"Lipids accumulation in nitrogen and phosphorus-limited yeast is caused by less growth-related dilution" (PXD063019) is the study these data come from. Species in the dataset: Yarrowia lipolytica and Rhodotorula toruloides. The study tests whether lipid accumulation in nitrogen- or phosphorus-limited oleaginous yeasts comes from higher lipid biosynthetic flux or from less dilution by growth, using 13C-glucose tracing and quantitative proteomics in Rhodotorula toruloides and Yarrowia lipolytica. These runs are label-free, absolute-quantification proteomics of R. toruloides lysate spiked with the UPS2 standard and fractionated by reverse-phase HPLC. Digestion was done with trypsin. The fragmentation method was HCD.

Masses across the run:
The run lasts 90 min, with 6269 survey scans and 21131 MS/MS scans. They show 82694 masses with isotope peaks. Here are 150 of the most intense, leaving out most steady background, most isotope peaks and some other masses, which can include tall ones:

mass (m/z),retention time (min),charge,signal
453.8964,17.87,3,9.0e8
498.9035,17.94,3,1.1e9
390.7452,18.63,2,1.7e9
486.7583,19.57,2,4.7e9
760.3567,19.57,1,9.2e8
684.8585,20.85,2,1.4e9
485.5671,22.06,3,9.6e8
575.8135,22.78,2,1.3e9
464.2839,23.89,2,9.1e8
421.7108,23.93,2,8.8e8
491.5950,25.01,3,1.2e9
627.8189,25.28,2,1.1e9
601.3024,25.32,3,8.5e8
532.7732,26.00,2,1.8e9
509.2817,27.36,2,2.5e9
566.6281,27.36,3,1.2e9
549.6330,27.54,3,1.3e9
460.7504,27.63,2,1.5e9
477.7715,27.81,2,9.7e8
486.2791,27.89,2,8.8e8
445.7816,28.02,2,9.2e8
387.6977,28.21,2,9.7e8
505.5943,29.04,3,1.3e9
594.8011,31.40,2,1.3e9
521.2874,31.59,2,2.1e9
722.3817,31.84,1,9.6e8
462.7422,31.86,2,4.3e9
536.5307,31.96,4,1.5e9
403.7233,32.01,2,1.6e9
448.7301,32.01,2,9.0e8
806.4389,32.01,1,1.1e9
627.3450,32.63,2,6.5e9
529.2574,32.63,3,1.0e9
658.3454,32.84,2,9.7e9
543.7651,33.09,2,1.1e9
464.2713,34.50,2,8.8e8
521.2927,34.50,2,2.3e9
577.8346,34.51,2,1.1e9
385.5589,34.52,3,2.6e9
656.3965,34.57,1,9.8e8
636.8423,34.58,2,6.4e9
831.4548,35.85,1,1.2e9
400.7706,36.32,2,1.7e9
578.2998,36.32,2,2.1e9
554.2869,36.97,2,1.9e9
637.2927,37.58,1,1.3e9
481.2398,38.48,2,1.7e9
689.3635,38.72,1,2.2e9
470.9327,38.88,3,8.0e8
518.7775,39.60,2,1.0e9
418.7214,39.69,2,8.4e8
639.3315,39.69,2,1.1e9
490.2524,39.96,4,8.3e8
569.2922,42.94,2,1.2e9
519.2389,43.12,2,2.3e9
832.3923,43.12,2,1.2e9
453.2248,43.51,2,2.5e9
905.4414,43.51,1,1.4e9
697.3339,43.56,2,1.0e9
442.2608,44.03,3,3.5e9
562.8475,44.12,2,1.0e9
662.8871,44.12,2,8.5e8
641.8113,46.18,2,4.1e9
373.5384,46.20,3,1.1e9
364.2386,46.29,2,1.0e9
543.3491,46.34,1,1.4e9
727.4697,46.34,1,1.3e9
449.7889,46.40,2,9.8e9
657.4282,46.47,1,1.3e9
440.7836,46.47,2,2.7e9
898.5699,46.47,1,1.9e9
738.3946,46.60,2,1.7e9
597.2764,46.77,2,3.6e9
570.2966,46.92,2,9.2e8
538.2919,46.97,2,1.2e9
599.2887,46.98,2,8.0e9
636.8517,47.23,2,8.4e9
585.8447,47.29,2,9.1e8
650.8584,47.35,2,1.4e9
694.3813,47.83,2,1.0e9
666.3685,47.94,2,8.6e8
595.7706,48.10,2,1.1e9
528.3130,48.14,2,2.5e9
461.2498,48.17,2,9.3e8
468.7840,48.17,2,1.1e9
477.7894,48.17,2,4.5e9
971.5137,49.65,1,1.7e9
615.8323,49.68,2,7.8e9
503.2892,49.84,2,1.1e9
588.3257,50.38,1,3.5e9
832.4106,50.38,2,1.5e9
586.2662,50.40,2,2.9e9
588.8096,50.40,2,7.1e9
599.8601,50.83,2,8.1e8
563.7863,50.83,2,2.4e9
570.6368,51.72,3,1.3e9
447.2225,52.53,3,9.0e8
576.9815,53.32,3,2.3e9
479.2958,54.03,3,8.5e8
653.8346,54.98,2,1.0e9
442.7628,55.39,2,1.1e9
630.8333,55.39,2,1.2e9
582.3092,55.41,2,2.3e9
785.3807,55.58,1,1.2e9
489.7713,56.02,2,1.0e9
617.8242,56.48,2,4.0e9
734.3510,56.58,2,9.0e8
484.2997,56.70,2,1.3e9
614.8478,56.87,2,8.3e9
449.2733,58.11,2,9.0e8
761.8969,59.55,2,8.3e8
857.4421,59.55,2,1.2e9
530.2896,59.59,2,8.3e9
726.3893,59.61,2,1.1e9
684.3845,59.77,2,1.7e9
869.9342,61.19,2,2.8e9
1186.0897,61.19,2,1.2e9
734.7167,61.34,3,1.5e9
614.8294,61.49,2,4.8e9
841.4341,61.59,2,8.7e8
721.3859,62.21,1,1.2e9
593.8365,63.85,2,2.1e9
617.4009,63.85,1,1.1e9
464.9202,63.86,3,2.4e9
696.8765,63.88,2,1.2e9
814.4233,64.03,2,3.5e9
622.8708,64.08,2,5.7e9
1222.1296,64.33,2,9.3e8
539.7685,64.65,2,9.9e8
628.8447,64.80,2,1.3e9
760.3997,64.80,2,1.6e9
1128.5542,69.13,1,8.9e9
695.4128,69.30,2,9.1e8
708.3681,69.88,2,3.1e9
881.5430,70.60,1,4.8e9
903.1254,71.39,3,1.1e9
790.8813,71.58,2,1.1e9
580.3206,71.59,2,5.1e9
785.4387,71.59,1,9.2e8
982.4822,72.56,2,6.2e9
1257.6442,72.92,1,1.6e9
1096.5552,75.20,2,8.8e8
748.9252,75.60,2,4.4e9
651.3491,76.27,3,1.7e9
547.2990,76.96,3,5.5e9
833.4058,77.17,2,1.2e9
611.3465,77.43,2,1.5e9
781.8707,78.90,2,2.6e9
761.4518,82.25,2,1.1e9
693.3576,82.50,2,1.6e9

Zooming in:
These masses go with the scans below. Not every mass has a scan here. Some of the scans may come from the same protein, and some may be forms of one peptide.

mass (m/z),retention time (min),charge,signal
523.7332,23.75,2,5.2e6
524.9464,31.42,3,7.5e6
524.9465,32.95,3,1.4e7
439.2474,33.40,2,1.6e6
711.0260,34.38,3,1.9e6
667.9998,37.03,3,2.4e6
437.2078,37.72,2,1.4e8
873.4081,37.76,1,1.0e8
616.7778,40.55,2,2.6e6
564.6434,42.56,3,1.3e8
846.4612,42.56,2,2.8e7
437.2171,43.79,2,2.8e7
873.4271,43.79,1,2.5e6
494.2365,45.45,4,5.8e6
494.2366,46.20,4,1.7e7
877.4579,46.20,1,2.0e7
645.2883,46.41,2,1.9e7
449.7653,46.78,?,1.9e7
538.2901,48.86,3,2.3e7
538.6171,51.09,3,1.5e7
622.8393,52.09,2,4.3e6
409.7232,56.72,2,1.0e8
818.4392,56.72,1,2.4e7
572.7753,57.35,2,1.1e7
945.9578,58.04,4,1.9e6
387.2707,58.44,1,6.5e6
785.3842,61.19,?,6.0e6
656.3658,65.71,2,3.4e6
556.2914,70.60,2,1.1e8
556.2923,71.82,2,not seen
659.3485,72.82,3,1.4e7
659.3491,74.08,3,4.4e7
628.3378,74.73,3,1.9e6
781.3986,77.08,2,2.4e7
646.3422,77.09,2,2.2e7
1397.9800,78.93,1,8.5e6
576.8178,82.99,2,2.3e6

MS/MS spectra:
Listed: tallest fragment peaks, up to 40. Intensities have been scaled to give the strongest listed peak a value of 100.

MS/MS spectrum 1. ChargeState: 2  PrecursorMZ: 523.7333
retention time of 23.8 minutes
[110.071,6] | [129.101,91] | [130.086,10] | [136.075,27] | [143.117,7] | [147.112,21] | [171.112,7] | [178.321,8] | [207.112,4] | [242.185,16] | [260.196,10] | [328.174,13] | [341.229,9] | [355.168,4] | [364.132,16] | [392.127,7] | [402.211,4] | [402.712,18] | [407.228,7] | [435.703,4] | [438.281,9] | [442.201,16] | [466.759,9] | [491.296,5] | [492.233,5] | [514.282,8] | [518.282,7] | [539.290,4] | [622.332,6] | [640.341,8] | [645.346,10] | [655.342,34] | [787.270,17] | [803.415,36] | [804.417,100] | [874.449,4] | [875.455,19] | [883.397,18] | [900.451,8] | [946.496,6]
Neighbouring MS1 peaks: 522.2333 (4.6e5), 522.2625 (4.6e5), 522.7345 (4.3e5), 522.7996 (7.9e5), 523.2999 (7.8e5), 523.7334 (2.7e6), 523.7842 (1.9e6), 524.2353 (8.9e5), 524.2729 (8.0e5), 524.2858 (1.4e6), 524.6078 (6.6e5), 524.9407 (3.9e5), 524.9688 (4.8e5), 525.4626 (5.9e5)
ID: YC[+125.0477]HEQ[+0.9840]LK (98%)
Annotation:
110.07	imm(H)
129.10	y1-H2O
130.09	y1-NH3
136.08	imm(Y)
147.11	y1
242.19	y2-H2O
260.20	y2
328.17	y5^2
364.13	a2
392.13	b2
442.20	y6^2
518.28	y4
655.34	y5
787.27	b5
883.40	y6

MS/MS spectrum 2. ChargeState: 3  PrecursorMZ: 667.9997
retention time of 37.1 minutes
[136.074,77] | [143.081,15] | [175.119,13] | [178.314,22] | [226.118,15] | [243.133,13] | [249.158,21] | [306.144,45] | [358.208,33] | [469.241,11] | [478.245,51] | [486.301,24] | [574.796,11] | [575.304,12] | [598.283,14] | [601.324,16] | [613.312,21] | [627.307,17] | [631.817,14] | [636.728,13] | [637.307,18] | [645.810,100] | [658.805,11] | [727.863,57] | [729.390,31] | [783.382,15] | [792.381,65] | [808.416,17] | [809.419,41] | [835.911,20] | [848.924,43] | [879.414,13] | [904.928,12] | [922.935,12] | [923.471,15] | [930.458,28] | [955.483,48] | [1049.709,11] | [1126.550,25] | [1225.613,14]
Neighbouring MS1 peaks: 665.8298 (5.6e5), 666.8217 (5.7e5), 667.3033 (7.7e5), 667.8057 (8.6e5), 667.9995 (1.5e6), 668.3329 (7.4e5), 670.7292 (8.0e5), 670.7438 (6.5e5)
ID: AAYLETQVGNPEGADKPNK (99%)
Annotation:
136.07	imm(Y)
143.08	b2
243.13	LE internal
306.14	b3
358.21	y3
469.24	y9-H2O^2
478.25	y9^2
486.30	y4
598.28	PEGADK internal
601.32	y5
613.31	y12^2
727.86	y14^2
729.39	y7
783.38	y15-H2O^2
792.38	y15^2
848.92	y16^2
930.46	y17^2
955.48	y9
1126.55	y11
1225.61	y12

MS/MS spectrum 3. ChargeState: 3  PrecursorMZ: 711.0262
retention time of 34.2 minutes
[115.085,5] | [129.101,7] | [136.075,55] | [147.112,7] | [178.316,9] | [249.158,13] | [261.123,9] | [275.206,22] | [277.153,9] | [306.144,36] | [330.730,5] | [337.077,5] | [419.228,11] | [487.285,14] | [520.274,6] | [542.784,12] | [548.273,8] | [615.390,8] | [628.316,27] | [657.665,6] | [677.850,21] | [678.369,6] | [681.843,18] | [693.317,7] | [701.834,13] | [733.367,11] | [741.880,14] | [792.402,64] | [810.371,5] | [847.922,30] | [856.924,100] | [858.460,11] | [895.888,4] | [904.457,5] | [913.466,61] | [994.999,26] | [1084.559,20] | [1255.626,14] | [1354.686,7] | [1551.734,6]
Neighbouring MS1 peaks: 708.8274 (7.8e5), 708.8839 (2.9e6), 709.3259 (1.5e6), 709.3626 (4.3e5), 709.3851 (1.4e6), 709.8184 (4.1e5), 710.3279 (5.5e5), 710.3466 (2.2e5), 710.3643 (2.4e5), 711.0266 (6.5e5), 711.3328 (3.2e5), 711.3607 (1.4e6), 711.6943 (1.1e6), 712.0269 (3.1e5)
Compared with scan 2, the neutral mass is about 129.08 Da heavier. Shared peaks include that scan's b3. Shifted by that mass, divided by the ion's charge: that scan's y3 to 487.29 (y4 here), y7 to 858.46 (y8 here), y9 to 1084.56 (y10 here), y9^2 to 542.78 (y10^2 here), y11 to 1255.63 (y12 here).
ID: AAYLETQVGNPEGADKPN[+0.9840]KK (98%)
Annotation:
115.09	a2
129.10	y1-H2O
136.08	imm(Y)
147.11	y1
249.16	YL-CO internal
275.21	y2
277.15	YL internal
306.14	b3
419.23	b4
487.29	y4
520.27	a5
542.78	y10^2
548.27	b5
628.32	y12^2
677.85	y13^2
733.37	y14-NH3^2
741.88	y14^2
792.40	y15^2
847.92	y16-H2O^2
856.92	y16^2
858.46	y8
904.46	y17-H2O^2
913.47	y17^2
995.00	y18^2
1084.56	y10
1255.63	y12
1354.69	y13

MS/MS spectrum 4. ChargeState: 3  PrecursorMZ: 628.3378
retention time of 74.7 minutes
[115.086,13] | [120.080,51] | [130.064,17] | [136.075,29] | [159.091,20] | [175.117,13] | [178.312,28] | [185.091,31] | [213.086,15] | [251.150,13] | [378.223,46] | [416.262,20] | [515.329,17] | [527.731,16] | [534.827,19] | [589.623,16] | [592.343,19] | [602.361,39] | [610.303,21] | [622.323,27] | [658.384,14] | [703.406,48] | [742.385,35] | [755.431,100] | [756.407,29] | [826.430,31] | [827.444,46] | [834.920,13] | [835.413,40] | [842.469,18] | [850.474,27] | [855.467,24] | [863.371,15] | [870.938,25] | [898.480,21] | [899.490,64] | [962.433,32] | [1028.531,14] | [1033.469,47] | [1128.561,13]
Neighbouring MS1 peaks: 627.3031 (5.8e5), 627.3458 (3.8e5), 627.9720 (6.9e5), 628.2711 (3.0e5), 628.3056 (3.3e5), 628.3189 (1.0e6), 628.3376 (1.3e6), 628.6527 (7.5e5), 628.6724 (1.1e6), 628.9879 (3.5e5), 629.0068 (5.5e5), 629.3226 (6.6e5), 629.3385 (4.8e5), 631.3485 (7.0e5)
ID: LHSFSIGLEGSPDLLAAR (90%)
Annotation:
120.08	imm(F)
175.12	y1
251.15	b2
378.22	y7^2
658.38	y6
742.39	b7
755.43	y7
842.47	y8
855.47	b8
899.49	y9
1028.53	y10
1128.56	b11
Likely interfering peptide: AAGYTHFDVAFTSVLQR, charge 3, m/z 628.32; its peaks: y3 416.26, y4 515.33, y5 602.36, y6 703.41, y7 850.47, b9 962.43, b10 1033.47

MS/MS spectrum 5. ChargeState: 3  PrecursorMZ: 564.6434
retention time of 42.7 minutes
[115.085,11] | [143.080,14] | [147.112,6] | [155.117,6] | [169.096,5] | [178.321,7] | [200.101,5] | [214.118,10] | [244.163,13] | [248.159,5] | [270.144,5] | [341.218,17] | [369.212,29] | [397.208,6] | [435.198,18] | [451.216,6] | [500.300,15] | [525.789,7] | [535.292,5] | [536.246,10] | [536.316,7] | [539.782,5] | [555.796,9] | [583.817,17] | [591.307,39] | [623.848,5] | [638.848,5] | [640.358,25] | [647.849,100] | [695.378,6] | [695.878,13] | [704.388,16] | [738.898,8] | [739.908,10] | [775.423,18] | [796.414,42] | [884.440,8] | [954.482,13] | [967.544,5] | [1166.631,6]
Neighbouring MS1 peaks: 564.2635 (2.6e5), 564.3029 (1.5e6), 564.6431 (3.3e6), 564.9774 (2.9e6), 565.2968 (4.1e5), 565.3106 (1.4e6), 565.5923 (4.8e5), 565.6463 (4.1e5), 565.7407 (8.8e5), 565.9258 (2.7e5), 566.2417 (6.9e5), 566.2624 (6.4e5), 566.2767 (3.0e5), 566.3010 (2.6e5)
ID: AAAAQLAQQAQHAALTK (99%)
Annotation:
115.09	a2
143.08	b2
147.11	y1
214.12	b3
248.16	y2
539.78	y10-NH3^2
583.82	y11^2
640.36	y12^2
695.38	y13-H2O^2
695.88	y13-NH3^2
704.39	y13^2
739.91	y14^2
775.42	y15^2
967.54	y9
1166.63	y11

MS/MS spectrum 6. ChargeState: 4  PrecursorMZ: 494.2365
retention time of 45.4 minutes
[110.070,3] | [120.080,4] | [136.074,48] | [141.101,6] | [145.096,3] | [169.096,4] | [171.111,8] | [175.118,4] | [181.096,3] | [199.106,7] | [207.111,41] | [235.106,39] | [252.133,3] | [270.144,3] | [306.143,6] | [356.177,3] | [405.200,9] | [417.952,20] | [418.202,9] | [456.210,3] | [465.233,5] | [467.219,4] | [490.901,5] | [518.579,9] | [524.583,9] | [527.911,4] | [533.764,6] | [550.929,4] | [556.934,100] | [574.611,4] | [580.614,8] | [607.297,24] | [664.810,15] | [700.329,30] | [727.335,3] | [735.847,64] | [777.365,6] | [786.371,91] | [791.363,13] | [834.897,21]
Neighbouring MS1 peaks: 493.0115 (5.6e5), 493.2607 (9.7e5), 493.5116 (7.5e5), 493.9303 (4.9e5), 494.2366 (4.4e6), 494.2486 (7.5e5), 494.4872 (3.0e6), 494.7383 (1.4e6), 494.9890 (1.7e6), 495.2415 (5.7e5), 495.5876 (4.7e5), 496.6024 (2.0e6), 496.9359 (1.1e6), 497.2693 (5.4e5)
ID: YAAPTAADFHQEC[+125.0477]IRR (99%)
Annotation:
110.07	imm(H)
120.08	imm(F)
136.07	imm(Y)
141.10	AP-CO internal
169.10	AP internal
171.11	PT-CO internal
175.12	y1
181.10	PT-H2O internal
199.11	PT internal
207.11	a2
235.11	b2
252.13	APT-H2O internal
270.14	APT internal
306.14	b3
356.18	y7^3
405.20	y8^3
417.95	y13^4
418.20	y13^4 M+1
456.21	PTAAD internal
465.23	y6^2
467.22	y10^3
490.90	y11^3
524.58	y12^3
533.76	y7^2
556.93	y13^3
580.61	y14^3
607.30	y8^2
664.81	y9^2
700.33	y10^2
727.34	y11-NH3^2
735.85	y11^2
777.37	y12-H2O^2
786.37	y12^2
834.90	y13^2

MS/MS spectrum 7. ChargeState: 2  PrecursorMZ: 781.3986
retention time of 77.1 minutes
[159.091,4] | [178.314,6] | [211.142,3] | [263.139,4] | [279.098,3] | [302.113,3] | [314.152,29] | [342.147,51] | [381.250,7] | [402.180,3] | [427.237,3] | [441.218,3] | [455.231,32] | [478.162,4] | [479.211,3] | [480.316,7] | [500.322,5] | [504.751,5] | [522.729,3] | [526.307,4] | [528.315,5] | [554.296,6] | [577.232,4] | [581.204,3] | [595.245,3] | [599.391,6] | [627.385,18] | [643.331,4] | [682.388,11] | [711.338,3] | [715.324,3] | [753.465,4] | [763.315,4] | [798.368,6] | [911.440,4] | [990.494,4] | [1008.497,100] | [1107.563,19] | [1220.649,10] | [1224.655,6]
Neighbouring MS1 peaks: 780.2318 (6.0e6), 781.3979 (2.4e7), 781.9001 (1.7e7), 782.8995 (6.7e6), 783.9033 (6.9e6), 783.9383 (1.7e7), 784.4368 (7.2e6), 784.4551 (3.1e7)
ID: C[+125.0477]LIVPLSSNSEFK (99%)
Annotation:
211.14	PL internal
314.15	a2
342.15	b2
427.24	a3
455.23	b3
504.75	y9^2
526.31	a4
554.30	b4
798.37	y7
911.44	y8
990.49	y9-H2O
1008.50	y9
1107.56	y10
1220.65	y11

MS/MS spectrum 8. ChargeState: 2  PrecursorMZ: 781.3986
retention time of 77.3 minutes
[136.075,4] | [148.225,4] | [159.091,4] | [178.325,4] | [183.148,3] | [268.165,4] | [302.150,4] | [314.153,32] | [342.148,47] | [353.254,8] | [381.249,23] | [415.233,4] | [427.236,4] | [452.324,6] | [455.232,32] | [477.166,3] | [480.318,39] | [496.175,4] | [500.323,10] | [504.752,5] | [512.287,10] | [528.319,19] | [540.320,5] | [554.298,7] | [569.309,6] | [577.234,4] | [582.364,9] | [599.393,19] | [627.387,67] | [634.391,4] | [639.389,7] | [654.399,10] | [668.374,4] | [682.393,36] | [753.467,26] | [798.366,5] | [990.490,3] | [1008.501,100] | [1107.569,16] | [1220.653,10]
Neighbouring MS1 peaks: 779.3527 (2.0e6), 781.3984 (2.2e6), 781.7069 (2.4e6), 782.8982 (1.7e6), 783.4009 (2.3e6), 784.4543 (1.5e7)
Same precursor as scan 7 and at about the same time. The peaks in common include that scan's b2, b3, b4, y7, y9, y9^2, y10 and y11.
ID: C[+125.0477]LIVPLSSNSEFK (80%)
Annotation:
314.15	a2
342.15	b2
427.24	a3
455.23	b3
504.75	y9^2
554.30	b4
798.37	y7
990.49	y9-H2O
1008.50	y9
1107.57	y10
1220.65	y11

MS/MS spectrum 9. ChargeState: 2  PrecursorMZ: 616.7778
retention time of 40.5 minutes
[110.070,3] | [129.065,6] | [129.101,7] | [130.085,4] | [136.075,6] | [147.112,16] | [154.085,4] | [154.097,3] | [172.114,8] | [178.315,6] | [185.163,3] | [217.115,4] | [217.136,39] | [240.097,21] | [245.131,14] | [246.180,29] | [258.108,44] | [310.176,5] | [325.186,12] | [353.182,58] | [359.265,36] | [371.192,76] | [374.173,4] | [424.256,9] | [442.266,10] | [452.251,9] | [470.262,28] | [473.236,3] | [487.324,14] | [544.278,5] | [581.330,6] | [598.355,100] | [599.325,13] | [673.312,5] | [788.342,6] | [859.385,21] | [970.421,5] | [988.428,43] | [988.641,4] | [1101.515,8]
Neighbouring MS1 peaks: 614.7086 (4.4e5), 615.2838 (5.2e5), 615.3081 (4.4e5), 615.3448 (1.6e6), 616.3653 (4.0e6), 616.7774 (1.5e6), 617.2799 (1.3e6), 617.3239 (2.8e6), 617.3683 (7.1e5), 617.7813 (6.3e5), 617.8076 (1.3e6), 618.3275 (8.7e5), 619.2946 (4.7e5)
ID: MLEADEAYYK (99%)
Annotation:
129.10	y1-H2O
130.09	y1-NH3
136.08	imm(Y)
147.11	y1
217.14	a2
245.13	b2
310.18	y2
374.17	b3
473.24	y3
544.28	y4
673.31	y5
788.34	y6
859.39	y7
970.42	y8-H2O
988.43	y8
1101.52	y9

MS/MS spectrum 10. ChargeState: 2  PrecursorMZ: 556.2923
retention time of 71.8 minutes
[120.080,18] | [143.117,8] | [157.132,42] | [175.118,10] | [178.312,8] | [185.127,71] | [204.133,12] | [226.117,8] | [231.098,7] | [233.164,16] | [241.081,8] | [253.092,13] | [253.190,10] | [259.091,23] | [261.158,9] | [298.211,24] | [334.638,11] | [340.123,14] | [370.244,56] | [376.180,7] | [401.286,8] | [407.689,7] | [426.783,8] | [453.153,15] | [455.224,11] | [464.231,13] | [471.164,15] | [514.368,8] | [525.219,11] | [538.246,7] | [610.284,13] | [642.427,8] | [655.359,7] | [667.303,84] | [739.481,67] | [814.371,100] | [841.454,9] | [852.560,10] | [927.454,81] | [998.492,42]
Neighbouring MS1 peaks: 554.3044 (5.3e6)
ID: IALFGSFGDGK (99%)
Annotation:
120.08	imm(F)
157.13	a2
185.13	b2
204.13	y2
233.16	LF-CO internal
261.16	LF internal
298.21	b3
376.18	y4
407.69	y8^2
455.22	y9-H2O^2
464.23	y9^2
610.28	y6
667.30	y7
814.37	y8
927.45	y9
998.49	y10

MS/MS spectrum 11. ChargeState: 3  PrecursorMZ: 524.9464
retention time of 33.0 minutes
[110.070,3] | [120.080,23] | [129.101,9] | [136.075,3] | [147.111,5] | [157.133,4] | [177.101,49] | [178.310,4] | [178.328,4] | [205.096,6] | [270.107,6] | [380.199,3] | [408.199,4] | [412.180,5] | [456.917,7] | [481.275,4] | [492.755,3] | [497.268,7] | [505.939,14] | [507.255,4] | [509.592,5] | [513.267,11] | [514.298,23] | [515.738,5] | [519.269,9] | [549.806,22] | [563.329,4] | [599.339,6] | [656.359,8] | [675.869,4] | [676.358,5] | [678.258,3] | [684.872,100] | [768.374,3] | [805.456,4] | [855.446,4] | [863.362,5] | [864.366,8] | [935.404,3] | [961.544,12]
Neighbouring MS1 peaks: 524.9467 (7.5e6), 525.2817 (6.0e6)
ID: GFGNVHGVYKPGNVK (99%)
Annotation:
110.07	imm(H)
120.08	imm(F)
129.10	y1-H2O
136.08	imm(Y)
147.11	y1
177.10	a2
205.10	b2
408.20	GNVH internal
456.92	y13^3
481.28	y9^2
497.27	y5-NH3
505.94	y14^3
514.30	y5
519.27	p-NH3^3
549.81	y10^2
599.34	y11^2
656.36	y12^2
676.36	y13-NH3^2
684.87	y13^2
768.37	b8
805.46	y7
961.54	y9

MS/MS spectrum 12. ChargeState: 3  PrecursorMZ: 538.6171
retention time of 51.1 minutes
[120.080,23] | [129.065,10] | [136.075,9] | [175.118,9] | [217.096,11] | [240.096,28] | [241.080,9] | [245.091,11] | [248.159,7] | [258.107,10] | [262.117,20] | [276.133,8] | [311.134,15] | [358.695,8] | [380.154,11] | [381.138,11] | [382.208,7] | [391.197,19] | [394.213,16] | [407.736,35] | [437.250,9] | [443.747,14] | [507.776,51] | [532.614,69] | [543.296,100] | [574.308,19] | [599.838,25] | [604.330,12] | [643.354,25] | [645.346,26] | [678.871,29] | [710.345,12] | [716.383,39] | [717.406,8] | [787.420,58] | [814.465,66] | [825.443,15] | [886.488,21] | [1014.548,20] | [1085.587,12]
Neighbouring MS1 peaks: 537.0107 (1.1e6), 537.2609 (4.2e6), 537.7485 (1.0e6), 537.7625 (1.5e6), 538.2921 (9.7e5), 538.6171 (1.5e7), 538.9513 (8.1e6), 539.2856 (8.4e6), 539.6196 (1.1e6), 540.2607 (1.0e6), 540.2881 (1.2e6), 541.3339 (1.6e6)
ID: Q[+0.9840]QASIAGAVAAAHYVR (70%) or QQ[+0.9840]ASIAGAVAAAHYVR (25%)
Annotation, assuming the first:
129.07	AG internal
136.08	imm(Y)
175.12	y1
240.10	b2-H2O
241.08	b2-NH3
258.11	b2
311.13	b3-H2O
358.70	y6^2
394.21	y7^2
437.25	y3
443.75	y8^2
507.78	y10^2
532.61	p-H2O^3
543.30	y11^2
574.31	y4
599.84	y12^2
643.35	y13^2
645.35	y5
678.87	y14^2
710.35	b8-H2O
716.38	y6
787.42	y7
886.49	y8
1014.55	y10
1085.59	y11

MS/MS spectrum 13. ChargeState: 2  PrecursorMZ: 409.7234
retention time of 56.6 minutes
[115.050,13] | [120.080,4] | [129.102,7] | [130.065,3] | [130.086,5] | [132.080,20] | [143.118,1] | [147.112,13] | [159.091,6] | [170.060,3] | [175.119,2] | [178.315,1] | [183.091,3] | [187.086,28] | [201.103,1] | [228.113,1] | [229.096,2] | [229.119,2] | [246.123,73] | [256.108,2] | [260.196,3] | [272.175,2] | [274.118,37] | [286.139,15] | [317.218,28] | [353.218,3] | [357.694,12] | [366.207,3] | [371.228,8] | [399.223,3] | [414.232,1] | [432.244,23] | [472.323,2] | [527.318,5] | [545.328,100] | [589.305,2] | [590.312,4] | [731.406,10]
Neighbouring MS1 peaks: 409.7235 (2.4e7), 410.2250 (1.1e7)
ID: SWIDGLK (99%)
Annotation:
129.10	y1-H2O
130.09	y1-NH3
147.11	y1
159.09	imm(W)
229.12	ID internal
246.12	a2
256.11	b2-H2O
260.20	y2
274.12	b2
286.14	IDG internal
317.22	y3
357.69	y6-NH3^2
366.21	y6^2
399.22	IDGL internal
414.23	y4-H2O
432.24	y4
527.32	y5-H2O
545.33	y5
731.41	y6

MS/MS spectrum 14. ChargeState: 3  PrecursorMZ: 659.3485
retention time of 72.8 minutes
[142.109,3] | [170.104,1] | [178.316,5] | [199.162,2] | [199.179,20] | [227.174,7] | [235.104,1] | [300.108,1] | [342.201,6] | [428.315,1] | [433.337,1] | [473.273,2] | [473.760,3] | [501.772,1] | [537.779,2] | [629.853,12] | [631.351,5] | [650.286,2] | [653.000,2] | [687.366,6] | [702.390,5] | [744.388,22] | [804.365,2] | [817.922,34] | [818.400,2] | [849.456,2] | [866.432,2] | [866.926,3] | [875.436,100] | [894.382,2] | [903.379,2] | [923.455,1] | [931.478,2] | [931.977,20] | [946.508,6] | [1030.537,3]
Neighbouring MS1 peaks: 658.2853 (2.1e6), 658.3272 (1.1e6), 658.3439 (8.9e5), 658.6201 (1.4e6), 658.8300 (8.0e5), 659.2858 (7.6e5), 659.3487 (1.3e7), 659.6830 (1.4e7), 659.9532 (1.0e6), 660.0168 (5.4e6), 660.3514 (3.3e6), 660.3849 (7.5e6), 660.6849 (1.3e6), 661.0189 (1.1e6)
ID: LLDFNN[+0.9840]GRVPFASAQIGR (98%)
Annotation:
199.18	a2
227.17	b2
342.20	b3
473.76	y9^2
629.85	y12^2
631.35	y6
687.37	y13^2
702.39	y7
744.39	y14^2
817.92	y15^2
849.46	y8
866.43	y16-H2O^2
866.93	y16-NH3^2
875.44	y16^2
923.46	y17-NH3^2
931.98	y17^2
946.51	y9
1030.54	b9

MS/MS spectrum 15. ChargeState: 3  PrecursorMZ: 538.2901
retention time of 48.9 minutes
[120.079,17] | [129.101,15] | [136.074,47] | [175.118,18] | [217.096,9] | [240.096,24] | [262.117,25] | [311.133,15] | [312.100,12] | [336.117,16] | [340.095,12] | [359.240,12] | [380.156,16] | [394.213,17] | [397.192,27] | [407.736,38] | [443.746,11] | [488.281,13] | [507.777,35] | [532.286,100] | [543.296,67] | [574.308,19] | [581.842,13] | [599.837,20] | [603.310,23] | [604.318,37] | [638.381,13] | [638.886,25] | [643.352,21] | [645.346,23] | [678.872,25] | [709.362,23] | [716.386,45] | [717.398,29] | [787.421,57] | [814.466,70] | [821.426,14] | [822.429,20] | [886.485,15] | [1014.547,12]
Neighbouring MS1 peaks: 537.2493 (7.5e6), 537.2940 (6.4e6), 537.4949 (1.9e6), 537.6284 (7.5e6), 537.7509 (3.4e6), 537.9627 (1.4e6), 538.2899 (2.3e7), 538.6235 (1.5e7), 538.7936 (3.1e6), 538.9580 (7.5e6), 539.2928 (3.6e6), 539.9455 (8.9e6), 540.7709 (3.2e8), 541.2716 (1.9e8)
ID: QQASIAGAVAAAHYVR (99%)
Annotation:
136.07	imm(Y)
175.12	y1
240.10	b2-NH3
311.13	b3-NH3
394.21	y7^2
443.75	y8^2
507.78	y10^2
532.29	p-H2O^3
543.30	y11^2
574.31	y4
599.84	y12^2
643.35	y13^2
645.35	y5
678.87	y14^2
709.36	b8-H2O
716.39	y6
787.42	y7
886.49	y8
1014.55	y10

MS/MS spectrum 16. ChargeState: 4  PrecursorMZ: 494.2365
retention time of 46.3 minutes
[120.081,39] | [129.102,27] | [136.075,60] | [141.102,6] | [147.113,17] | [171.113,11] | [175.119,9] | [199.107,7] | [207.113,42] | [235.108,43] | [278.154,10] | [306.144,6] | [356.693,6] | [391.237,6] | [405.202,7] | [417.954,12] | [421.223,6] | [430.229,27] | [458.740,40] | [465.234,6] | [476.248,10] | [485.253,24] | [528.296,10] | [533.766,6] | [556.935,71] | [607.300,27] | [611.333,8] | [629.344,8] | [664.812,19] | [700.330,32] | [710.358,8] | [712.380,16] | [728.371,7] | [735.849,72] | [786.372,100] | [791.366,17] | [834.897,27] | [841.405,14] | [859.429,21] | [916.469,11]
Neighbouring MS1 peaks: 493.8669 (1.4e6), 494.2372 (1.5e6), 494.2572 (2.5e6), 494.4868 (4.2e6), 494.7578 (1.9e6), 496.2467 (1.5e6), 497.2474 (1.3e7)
Same precursor as scan 6. Recurring here: that scan's y8^3, y9^2, y10^2, y11^2, y12^2, y13^2, y13^3 and y13^4.
ID: YAAPTAADFHQEC[+125.0477]IRR (99%)
Annotation:
120.08	imm(F)
136.08	imm(Y)
171.11	PT-CO internal
175.12	y1
199.11	PT internal
207.11	a2
235.11	b2
278.15	a3
306.14	b3
405.20	y8^3
417.95	y13^4
465.23	y6^2
533.77	y7^2
556.94	y13^3
607.30	y8^2
664.81	y9^2
700.33	y10^2
735.85	y11^2
786.37	y12^2
834.90	y13^2

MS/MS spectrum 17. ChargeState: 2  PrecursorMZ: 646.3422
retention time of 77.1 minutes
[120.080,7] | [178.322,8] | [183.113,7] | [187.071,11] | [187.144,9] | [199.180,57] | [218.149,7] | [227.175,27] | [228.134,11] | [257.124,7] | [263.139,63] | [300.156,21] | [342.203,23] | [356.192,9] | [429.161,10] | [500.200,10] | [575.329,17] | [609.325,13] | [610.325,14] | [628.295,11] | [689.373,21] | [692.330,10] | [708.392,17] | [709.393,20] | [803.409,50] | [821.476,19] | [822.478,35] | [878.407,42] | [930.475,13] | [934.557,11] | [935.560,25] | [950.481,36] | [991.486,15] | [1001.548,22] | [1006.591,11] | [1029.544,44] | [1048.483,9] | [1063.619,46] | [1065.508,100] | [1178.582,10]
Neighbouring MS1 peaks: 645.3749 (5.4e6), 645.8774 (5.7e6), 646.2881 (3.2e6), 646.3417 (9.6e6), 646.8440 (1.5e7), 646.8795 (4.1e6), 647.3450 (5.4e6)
ID: LLDFNNGRVPF (99%)
Annotation:
120.08	imm(F)
199.18	a2
227.18	b2
263.14	y2
342.20	b3
575.33	y5
689.37	y6
803.41	y7
930.48	b8
950.48	y8
1001.55	a9
1029.54	b9
1048.48	y9-NH3
1065.51	y9
1178.58	y10

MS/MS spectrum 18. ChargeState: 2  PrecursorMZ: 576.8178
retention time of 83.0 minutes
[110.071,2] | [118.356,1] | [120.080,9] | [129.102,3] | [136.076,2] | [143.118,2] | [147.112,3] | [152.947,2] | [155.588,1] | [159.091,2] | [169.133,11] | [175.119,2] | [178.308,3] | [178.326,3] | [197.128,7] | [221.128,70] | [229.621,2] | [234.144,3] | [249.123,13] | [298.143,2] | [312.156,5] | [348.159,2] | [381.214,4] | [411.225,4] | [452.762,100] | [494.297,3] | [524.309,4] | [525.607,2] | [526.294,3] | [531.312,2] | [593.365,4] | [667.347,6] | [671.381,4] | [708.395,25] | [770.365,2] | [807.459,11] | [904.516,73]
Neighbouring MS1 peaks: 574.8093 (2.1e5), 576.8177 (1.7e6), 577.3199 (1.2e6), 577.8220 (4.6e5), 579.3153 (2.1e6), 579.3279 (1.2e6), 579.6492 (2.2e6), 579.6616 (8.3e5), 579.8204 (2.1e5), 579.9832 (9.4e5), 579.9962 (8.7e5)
ID: TFPVDVLFSK (99%)
Annotation:
120.08	imm(F)
129.10	y1-H2O
147.11	y1
169.13	PV-CO internal
197.13	PV internal
221.13	a2
234.14	y2
249.12	b2
312.16	PVD internal
381.21	y3
411.23	PVDV internal
452.76	y8^2
494.30	y4
524.31	PVDVL internal
526.29	y9^2
593.37	y5
708.40	y6
807.46	y7
904.52	y8

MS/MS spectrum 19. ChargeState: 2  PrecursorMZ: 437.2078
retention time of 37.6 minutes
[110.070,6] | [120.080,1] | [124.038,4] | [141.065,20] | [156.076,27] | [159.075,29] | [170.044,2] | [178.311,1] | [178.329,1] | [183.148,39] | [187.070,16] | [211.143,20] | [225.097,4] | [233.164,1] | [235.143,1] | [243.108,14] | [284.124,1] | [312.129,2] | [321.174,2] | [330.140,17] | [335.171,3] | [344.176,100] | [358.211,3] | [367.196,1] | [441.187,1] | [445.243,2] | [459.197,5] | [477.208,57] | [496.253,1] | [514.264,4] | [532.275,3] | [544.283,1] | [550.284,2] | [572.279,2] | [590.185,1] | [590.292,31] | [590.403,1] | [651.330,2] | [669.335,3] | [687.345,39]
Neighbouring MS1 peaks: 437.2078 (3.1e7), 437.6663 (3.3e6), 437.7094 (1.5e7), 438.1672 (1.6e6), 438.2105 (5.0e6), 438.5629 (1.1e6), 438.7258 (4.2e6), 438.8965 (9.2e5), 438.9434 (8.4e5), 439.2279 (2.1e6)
ID: GEPLFSSH (99%)
Annotation:
110.07	imm(H)
120.08	imm(F)
156.08	y1
159.08	a2
183.15	PL-CO internal
187.07	b2
211.14	PL internal
225.10	y2-H2O
243.11	y2
284.12	b3
312.13	y3-H2O
330.14	y3
335.17	y6-H2O^2
344.18	y6^2
358.21	PLF internal
445.24	PLFS internal
459.20	y4-H2O
477.21	y4
532.28	PLFSS internal
572.28	y5-H2O
590.29	y5
669.34	y6-H2O
687.35	y6

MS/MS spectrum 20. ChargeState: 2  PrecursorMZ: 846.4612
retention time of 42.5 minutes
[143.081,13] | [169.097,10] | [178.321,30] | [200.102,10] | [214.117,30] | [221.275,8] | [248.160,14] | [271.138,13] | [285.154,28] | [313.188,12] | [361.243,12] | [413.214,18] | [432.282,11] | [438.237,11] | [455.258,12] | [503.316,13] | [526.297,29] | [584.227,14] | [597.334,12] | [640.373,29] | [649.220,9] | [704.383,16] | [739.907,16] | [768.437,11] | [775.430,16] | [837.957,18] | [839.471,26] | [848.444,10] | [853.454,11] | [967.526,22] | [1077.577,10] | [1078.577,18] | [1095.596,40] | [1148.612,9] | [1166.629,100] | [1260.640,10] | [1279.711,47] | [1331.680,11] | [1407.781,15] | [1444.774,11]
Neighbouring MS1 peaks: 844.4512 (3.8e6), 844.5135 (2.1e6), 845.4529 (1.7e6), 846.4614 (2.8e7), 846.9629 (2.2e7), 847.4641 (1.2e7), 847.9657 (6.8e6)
The same neutral mass as scan 5, in a different charge state and at about the same time. Shared peaks include that scan's b2, b3, y2, y9, y11, y13^2, y14^2 and y15^2.
ID: AAAAQLAQQAQHAALTK (99%)
Annotation:
143.08	b2
200.10	AQ internal
214.12	b3
248.16	y2
271.14	AAQ internal
285.15	b4
313.19	AQL internal
361.24	y3
413.21	b5
432.28	y4
503.32	y5
526.30	b6
597.33	b7
640.37	y6
704.38	y13^2
739.91	y14^2
768.44	y7
775.43	y15^2
837.96	p-NH3^2
839.47	y8
853.45	b9
967.53	y9
1077.58	y10-H2O
1078.58	y10-NH3
1095.60	y10
1148.61	y11-H2O
1166.63	y11
1260.64	b13
1279.71	y12
1331.68	b14
1407.78	y13
1444.77	b15

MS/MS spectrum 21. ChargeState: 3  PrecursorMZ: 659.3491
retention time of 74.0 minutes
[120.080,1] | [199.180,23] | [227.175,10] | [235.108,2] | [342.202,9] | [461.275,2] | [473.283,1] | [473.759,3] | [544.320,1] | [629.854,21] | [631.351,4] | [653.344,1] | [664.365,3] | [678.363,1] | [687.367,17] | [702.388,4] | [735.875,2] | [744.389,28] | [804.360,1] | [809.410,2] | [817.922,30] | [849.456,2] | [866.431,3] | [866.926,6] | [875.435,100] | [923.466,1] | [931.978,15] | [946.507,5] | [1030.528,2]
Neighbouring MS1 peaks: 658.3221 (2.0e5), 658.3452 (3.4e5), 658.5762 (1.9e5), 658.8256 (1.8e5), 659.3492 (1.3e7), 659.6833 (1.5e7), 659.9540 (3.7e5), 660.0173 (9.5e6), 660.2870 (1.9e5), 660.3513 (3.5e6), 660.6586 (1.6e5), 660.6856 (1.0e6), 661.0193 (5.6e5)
The same precursor as scan 14. The peaks in common include that scan's y9, y9^2, y12^2, y13^2, y14^2, y15^2, y16^2 and y17^2.
ID: LLDFNN[+0.9840]GRVPFASAQIGR (99%)
Annotation:
120.08	imm(F)
199.18	a2
227.18	b2
342.20	b3
473.28	y4
473.76	y9^2
544.32	y5
629.85	y12^2
631.35	y6
653.34	p-H2O^3
678.36	y13-H2O^2
687.37	y13^2
702.39	y7
735.88	y14-NH3^2
744.39	y14^2
809.41	y15-NH3^2
817.92	y15^2
849.46	y8
866.43	y16-H2O^2
866.93	y16-NH3^2
875.44	y16^2
923.47	y17-NH3^2
931.98	y17^2
946.51	y9
1030.53	b9

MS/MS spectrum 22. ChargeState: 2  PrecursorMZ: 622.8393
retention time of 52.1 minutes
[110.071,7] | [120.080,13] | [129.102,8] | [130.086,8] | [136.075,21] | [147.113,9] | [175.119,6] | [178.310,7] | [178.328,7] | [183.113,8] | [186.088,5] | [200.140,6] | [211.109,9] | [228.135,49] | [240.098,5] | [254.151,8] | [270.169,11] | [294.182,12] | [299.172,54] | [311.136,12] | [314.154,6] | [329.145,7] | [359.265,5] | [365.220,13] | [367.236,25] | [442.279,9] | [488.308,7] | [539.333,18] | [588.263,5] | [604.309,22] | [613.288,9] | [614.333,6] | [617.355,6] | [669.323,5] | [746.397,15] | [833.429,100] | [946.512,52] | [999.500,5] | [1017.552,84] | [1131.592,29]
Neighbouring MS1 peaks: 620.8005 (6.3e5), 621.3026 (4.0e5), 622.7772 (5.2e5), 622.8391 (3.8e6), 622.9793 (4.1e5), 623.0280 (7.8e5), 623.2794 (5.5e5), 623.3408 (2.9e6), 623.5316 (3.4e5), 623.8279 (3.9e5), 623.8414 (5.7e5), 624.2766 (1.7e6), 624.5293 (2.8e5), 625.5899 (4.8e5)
ID: INALSEEELVK (99%)
Annotation:
129.10	y1-H2O
130.09	y1-NH3
147.11	y1
186.09	NA internal
200.14	a2
211.11	b2-NH3
228.14	b2
299.17	b3
359.27	y3
488.31	y4
614.33	p-NH3^2
617.36	y5
746.40	y6
833.43	y7
946.51	y8
999.50	b9
1017.55	y9
1131.59	y10

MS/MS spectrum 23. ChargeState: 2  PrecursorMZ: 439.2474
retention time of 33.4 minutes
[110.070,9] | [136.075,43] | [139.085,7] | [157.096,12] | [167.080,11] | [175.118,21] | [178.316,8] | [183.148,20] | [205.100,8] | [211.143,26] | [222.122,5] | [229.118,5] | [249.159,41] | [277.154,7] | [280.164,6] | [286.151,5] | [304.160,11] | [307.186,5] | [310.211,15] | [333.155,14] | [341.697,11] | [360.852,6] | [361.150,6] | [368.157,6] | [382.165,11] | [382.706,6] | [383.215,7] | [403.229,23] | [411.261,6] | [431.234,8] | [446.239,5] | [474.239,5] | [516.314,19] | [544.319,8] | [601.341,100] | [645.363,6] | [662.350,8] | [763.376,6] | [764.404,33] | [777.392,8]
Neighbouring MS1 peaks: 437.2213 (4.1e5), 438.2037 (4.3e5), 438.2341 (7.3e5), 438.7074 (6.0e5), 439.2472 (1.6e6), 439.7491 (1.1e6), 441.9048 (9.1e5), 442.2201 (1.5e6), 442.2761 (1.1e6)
ID: LYGLQQR (95%)
Annotation:
136.08	imm(Y)
175.12	y1
249.16	a2
277.15	b2
286.15	y2-NH3
382.71	y6^2
431.23	y3
544.32	y4
601.34	y5
764.40	y6

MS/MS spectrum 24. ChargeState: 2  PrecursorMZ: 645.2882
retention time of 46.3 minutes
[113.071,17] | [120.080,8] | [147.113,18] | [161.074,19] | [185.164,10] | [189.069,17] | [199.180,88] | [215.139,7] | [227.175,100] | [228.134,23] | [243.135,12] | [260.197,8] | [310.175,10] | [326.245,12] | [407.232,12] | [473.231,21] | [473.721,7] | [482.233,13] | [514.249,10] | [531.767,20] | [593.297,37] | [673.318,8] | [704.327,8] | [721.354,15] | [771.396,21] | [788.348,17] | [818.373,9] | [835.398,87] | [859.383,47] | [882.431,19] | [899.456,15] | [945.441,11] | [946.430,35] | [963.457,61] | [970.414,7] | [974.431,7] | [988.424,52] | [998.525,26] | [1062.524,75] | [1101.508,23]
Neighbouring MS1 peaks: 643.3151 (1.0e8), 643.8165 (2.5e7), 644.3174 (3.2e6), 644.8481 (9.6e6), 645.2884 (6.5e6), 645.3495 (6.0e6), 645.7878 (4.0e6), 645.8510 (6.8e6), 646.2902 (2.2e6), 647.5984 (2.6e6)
Against scan 9, the neutral mass is about 57.02 Da heavier. Shared peaks include that scan's y1, y2, y5, y6, y7, y8 and y9.
ID: GMLEADEAYYK (99%)
Annotation:
147.11	y1
161.07	a2
189.07	b2
310.18	y2
673.32	y5
788.35	y6
859.38	y7
970.41	y8-H2O
988.42	y8
1101.51	y9

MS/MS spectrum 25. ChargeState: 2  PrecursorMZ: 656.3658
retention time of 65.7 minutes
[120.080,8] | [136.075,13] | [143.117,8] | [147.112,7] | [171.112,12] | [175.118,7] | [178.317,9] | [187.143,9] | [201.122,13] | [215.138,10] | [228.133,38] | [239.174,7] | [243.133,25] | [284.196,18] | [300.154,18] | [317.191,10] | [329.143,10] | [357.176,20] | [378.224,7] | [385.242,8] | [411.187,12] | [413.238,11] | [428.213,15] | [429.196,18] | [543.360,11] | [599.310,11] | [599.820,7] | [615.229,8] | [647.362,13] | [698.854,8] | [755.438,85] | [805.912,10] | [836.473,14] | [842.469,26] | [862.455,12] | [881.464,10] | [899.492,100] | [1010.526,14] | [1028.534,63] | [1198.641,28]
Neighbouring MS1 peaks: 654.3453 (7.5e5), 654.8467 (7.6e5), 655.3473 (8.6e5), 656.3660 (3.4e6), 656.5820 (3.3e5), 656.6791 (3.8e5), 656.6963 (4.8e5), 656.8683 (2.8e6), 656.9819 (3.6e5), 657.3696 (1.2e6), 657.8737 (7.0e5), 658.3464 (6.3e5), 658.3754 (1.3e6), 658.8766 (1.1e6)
Against scan 4, this peptide measures about 571.27 Da lighter. Recurring here: scan 4's y1, y7, y7^2, y8, y9 and y10. Moved by the same mass: scan 4's b7 to 171.11 (b2 here), b8 to 284.20 (b3 here).
ID: IGLEGSPDLLAAR (99%)
Annotation:
143.12	a2
171.11	b2
175.12	y1
215.14	LE-CO internal
243.13	LE internal
284.20	b3
300.15	GLE internal
317.19	y3
357.18	GLEG internal
378.22	y7^2
385.24	a4
413.24	b4
543.36	y5
599.82	y12^2
647.36	p-H2O^2
755.44	y7
842.47	y8
899.49	y9
1010.53	y10-H2O
1028.53	y10
1198.64	y12

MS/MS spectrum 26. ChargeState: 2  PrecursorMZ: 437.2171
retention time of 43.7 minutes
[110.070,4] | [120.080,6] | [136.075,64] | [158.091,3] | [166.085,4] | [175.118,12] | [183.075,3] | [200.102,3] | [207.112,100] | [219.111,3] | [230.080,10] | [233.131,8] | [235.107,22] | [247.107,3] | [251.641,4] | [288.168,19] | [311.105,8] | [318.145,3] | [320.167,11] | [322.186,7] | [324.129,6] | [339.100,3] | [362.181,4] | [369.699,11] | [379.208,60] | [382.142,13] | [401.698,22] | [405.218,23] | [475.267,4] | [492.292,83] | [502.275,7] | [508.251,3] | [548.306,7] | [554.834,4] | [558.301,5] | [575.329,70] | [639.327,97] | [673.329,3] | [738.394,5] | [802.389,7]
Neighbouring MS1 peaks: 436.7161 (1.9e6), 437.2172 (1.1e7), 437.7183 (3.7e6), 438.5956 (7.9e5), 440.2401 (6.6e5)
ID: AYM[+15.9949]IGFR (99%)
Annotation:
120.08	imm(F)
136.08	imm(Y)
158.09	y1-NH3
175.12	y1
207.11	a2
235.11	b2
288.17	y5-CH4SO^2
311.11	YM[+15.9949] internal
318.15	b3-CH4SO
320.17	y5^2
322.19	y2
362.18	y3-NH3
369.70	y6-CH4SO^2
379.21	y3
382.14	b3
401.70	y6^2
405.22	p-CH4SO^2
475.27	y4-NH3
492.29	y4
575.33	y5-CH4SO
639.33	y5
738.39	y6-CH4SO
802.39	y6

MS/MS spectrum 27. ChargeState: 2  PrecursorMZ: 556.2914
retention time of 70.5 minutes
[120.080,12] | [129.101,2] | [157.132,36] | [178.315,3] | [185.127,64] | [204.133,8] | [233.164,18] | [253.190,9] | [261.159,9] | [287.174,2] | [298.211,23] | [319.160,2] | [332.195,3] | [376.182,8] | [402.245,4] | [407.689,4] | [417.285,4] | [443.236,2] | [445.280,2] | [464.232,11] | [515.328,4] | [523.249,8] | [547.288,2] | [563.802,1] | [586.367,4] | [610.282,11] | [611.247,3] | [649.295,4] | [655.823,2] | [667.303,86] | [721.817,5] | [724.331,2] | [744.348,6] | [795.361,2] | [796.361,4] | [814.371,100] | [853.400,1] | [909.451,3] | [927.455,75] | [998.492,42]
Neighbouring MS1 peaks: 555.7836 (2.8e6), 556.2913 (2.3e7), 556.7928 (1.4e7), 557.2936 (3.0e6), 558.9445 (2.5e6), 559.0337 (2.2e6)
Same precursor as scan 10. Shared peaks include scan 10's y4, y6, y7, y8, y8^2, y9, y9^2 and y10.
ID: IALFGSFGDGK (99%)
Annotation:
120.08	imm(F)
129.10	y1-H2O
157.13	a2
185.13	b2
204.13	y2
233.16	LF-CO internal
261.16	LF internal
298.21	b3
319.16	y3
332.20	ALF internal
376.18	y4
407.69	y8^2
417.29	a4
445.28	b4
464.23	y9^2
523.25	y5
547.29	p-H2O^2
610.28	y6
649.30	y7-H2O
667.30	y7
796.36	y8-H2O
814.37	y8
909.45	y9-H2O
927.46	y9
998.49	y10

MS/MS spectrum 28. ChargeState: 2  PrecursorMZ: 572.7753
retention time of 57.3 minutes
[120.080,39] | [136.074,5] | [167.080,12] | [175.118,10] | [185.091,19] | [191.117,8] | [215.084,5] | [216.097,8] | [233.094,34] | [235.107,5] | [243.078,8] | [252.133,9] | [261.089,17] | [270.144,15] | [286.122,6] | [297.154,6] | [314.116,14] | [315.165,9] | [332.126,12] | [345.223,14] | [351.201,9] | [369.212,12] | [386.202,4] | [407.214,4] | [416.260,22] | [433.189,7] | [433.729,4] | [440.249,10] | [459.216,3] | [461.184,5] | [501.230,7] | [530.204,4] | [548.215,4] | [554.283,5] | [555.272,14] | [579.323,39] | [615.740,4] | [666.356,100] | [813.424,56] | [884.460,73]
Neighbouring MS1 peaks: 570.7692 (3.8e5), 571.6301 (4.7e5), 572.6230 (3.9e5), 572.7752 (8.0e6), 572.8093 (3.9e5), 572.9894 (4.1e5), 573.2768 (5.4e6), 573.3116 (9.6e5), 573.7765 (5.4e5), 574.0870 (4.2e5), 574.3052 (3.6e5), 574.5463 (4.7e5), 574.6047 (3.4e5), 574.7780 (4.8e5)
ID: EMAFSYAGIR (99%)
Annotation:
120.08	imm(F)
136.07	imm(Y)
175.12	y1
233.09	a2
235.11	FS internal
243.08	b2-H2O
261.09	b2
314.12	b3-H2O
332.13	b3
345.22	y3
407.21	y7^2
416.26	y4
433.73	y8-H2O^2
461.18	b4-H2O
548.22	b5-H2O
579.32	y5
666.36	y6
813.42	y7
884.46	y8

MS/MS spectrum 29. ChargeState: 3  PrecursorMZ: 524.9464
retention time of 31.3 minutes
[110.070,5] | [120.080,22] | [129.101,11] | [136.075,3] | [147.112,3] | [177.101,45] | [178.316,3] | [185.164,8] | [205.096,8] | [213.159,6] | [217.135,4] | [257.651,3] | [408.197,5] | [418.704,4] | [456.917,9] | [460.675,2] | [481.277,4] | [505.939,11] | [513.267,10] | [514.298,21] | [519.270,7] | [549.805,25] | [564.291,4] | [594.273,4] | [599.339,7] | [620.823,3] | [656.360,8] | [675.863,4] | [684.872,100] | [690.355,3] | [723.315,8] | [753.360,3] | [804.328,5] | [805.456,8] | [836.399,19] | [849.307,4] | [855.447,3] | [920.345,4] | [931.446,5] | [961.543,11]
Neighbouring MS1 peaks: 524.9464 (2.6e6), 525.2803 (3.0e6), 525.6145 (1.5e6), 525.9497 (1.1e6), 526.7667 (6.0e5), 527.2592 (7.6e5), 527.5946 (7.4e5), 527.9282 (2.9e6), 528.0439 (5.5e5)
Same precursor as scan 11, but 2 min earlier. Shared peaks include scan 11's y9, y9^2, y10^2, y11^2, y12^2, y13^2, y13^3 and y14^3.
ID: GFGNVHGVYKPGNVK (99%)
Annotation:
110.07	imm(H)
120.08	imm(F)
129.10	y1-H2O
136.08	imm(Y)
147.11	y1
177.10	a2
205.10	b2
257.65	y5^2
408.20	GNVH internal
456.92	y13^3
481.28	y9^2
505.94	y14^3
514.30	y5
519.27	p-NH3^3
549.81	y10^2
594.27	b6-H2O
599.34	y11^2
656.36	y12^2
684.87	y13^2
805.46	y7
931.45	b9
961.54	y9

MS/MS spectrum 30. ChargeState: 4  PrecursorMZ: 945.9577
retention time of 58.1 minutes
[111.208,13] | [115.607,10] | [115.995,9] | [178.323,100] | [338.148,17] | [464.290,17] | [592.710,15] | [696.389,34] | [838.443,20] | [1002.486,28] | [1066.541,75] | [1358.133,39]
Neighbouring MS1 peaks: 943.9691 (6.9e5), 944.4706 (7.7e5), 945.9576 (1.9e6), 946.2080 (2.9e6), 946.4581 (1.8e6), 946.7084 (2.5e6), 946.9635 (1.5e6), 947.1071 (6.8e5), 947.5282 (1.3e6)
ID: HTSQYGVIEGYLDQQRQPQQADTAPMAAPQAQPR (60%)
Annotation:
696.39	y6
838.44	y8
1002.49	b17^2
1066.54	y10
1358.13	b24^2

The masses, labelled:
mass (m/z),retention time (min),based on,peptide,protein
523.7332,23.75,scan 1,YC[+125.0477]HEQ[+0.9840]LK,fructose-bisphosphate aldolase (A0A0K3CGG0)
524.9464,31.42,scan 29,GFGNVHGVYKPGNVK,fructose-bisphosphate aldolase (A0A0K3CGG0)
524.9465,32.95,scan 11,GFGNVHGVYKPGNVK,fructose-bisphosphate aldolase (A0A0K3CGG0)
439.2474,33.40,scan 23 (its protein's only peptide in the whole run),LYGLQQR,Peroxisomal biogenesis factor 11 (A0A2T0AAL5) (rests on one peptide)
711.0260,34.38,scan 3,AAYLETQVGNPEGADKPN[+0.9840]KK,fructose-bisphosphate aldolase (A0A0K3CGG0)
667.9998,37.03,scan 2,AAYLETQVGNPEGADKPNK,fructose-bisphosphate aldolase (A0A0K3CGG0)
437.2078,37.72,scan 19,GEPLFSSH,fructose-bisphosphate aldolase (A0A0K3CGG0)
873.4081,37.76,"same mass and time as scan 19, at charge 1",GEPLFSSH,fructose-bisphosphate aldolase (A0A0K3CGG0)
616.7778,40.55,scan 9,MLEADEAYYK,fructose-bisphosphate aldolase (A0A0K3CGG0)
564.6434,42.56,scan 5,AAAAQLAQQAQHAALTK,BY PROTMAP: gi|472588504|gb|EMS25976.1| CCR4-NOT transcriptional complex subunit CAF120 [Rhodosporidium toruloides NP11] gi|647396296|emb|CDR38336.1| RHTO0S03e08394g1_1 [Rhodosporidium toruloides] (A0A0K3C835)
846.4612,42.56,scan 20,AAAAQLAQQAQHAALTK,BY PROTMAP: gi|472588504|gb|EMS25976.1| CCR4-NOT transcriptional complex subunit CAF120 [Rhodosporidium toruloides NP11] gi|647396296|emb|CDR38336.1| RHTO0S03e08394g1_1 [Rhodosporidium toruloides] (A0A0K3C835)
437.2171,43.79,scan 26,AYM[+15.9949]IGFR,fructose-bisphosphate aldolase (A0A0K3CGG0)
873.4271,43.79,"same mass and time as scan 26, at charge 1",AYM[+15.9949]IGFR,fructose-bisphosphate aldolase (A0A0K3CGG0)
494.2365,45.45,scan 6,YAAPTAADFHQEC[+125.0477]IRR,asparagine synthase (glutamine-hydrolyzing) (A0A2T0A6F3)
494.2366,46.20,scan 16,YAAPTAADFHQEC[+125.0477]IRR,asparagine synthase (glutamine-hydrolyzing) (A0A2T0A6F3)
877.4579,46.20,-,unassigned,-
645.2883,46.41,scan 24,GMLEADEAYYK,fructose-bisphosphate aldolase (A0A0K3CGG0)
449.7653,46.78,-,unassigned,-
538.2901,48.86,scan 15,QQASIAGAVAAAHYVR,fructose-bisphosphate aldolase (A0A0K3CGG0)
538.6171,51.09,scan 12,Q[+0.9840]QASIAGAVAAAHYVR (site uncertain),fructose-bisphosphate aldolase (A0A0K3CGG0)
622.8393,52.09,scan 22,INALSEEELVK,glycine--tRNA ligase (A0A2T0A7F7)
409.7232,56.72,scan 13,SWIDGLK,asparagine synthase (glutamine-hydrolyzing) (A0A2T0A6F3)
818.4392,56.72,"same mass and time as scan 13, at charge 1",SWIDGLK,asparagine synthase (glutamine-hydrolyzing) (A0A2T0A6F3)
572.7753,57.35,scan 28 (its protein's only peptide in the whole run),EMAFSYAGIR,Formamidopyrimidine-DNA glycosylase (A0A511KGR7) (rests on one peptide)
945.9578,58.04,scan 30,HTSQYGVIEGYLDQQRQPQQADTAPMAAPQAQPR (uncertain),"BY PROTMAP: gi|472588504|gb|EMS25976.1| CCR4-NOT transcriptional complex subunit CAF120 [Rhodosporidium toruloides NP11] gi|647396296|emb|CDR38336.1| RHTO0S03e08394g1_1 [Rhodosporidium toruloides] (A0A0K3C835), if the peptide is right"
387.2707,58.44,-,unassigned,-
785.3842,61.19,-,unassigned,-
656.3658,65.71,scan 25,IGLEGSPDLLAAR,asparagine synthase (glutamine-hydrolyzing) (A0A2T0A6F3)
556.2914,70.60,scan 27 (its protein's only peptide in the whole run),IALFGSFGDGK,RHTO0S02e12222g1_1 (A0A061AI31) (rests on one peptide)
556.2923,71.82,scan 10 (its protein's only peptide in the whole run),IALFGSFGDGK,RHTO0S02e12222g1_1 (A0A061AI31) (rests on one peptide)
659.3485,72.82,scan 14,LLDFNN[+0.9840]GRVPFASAQIGR,glycine--tRNA ligase (A0A2T0A7F7)
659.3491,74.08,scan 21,LLDFNN[+0.9840]GRVPFASAQIGR,glycine--tRNA ligase (A0A2T0A7F7)
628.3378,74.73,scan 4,LHSFSIGLEGSPDLLAAR,asparagine synthase (glutamine-hydrolyzing) (A0A2T0A6F3)
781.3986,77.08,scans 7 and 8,C[+125.0477]LIVPLSSNSEFK,glycine--tRNA ligase (A0A2T0A7F7)
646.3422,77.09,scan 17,LLDFNNGRVPF,glycine--tRNA ligase (A0A2T0A7F7)
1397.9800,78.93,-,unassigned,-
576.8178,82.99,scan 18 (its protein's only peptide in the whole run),TFPVDVLFSK,Pre-mRNA-splicing factor ATP-dependent RNA helicase PRP16 (A0A0K3CHJ6) (rests on one peptide)

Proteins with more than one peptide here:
- Scans 1, 2, 3, 9, 11, 12, 15, 19, 24, 26 and 29: 9 peptides of fructose-bisphosphate aldolase (FGENESH: predicted gene_7.294, A0A0K3CGG0). These scans cover residues 425-440, 467-477, 480-487, 567-581, 593-599, 641-647 and 654-673 of its 705 residues.
- Scans 4, 6, 13, 16 and 25: 4 peptides of asparagine synthase (glutamine-hydrolyzing) (AAT19DRAFT_15137, A0A2T0A6F3). These scans cover residues 306-323, 400-415 and 516-522 of its 605 residues.
- Scans 7, 14, 17, 21 and 22: 4 peptides of glycine--tRNA ligase (AAT19DRAFT_15504, A0A2T0A7F7). These scans cover residues 309-326, 518-528 and 615-627 of its 729 residues. Scan 8 may belong here too.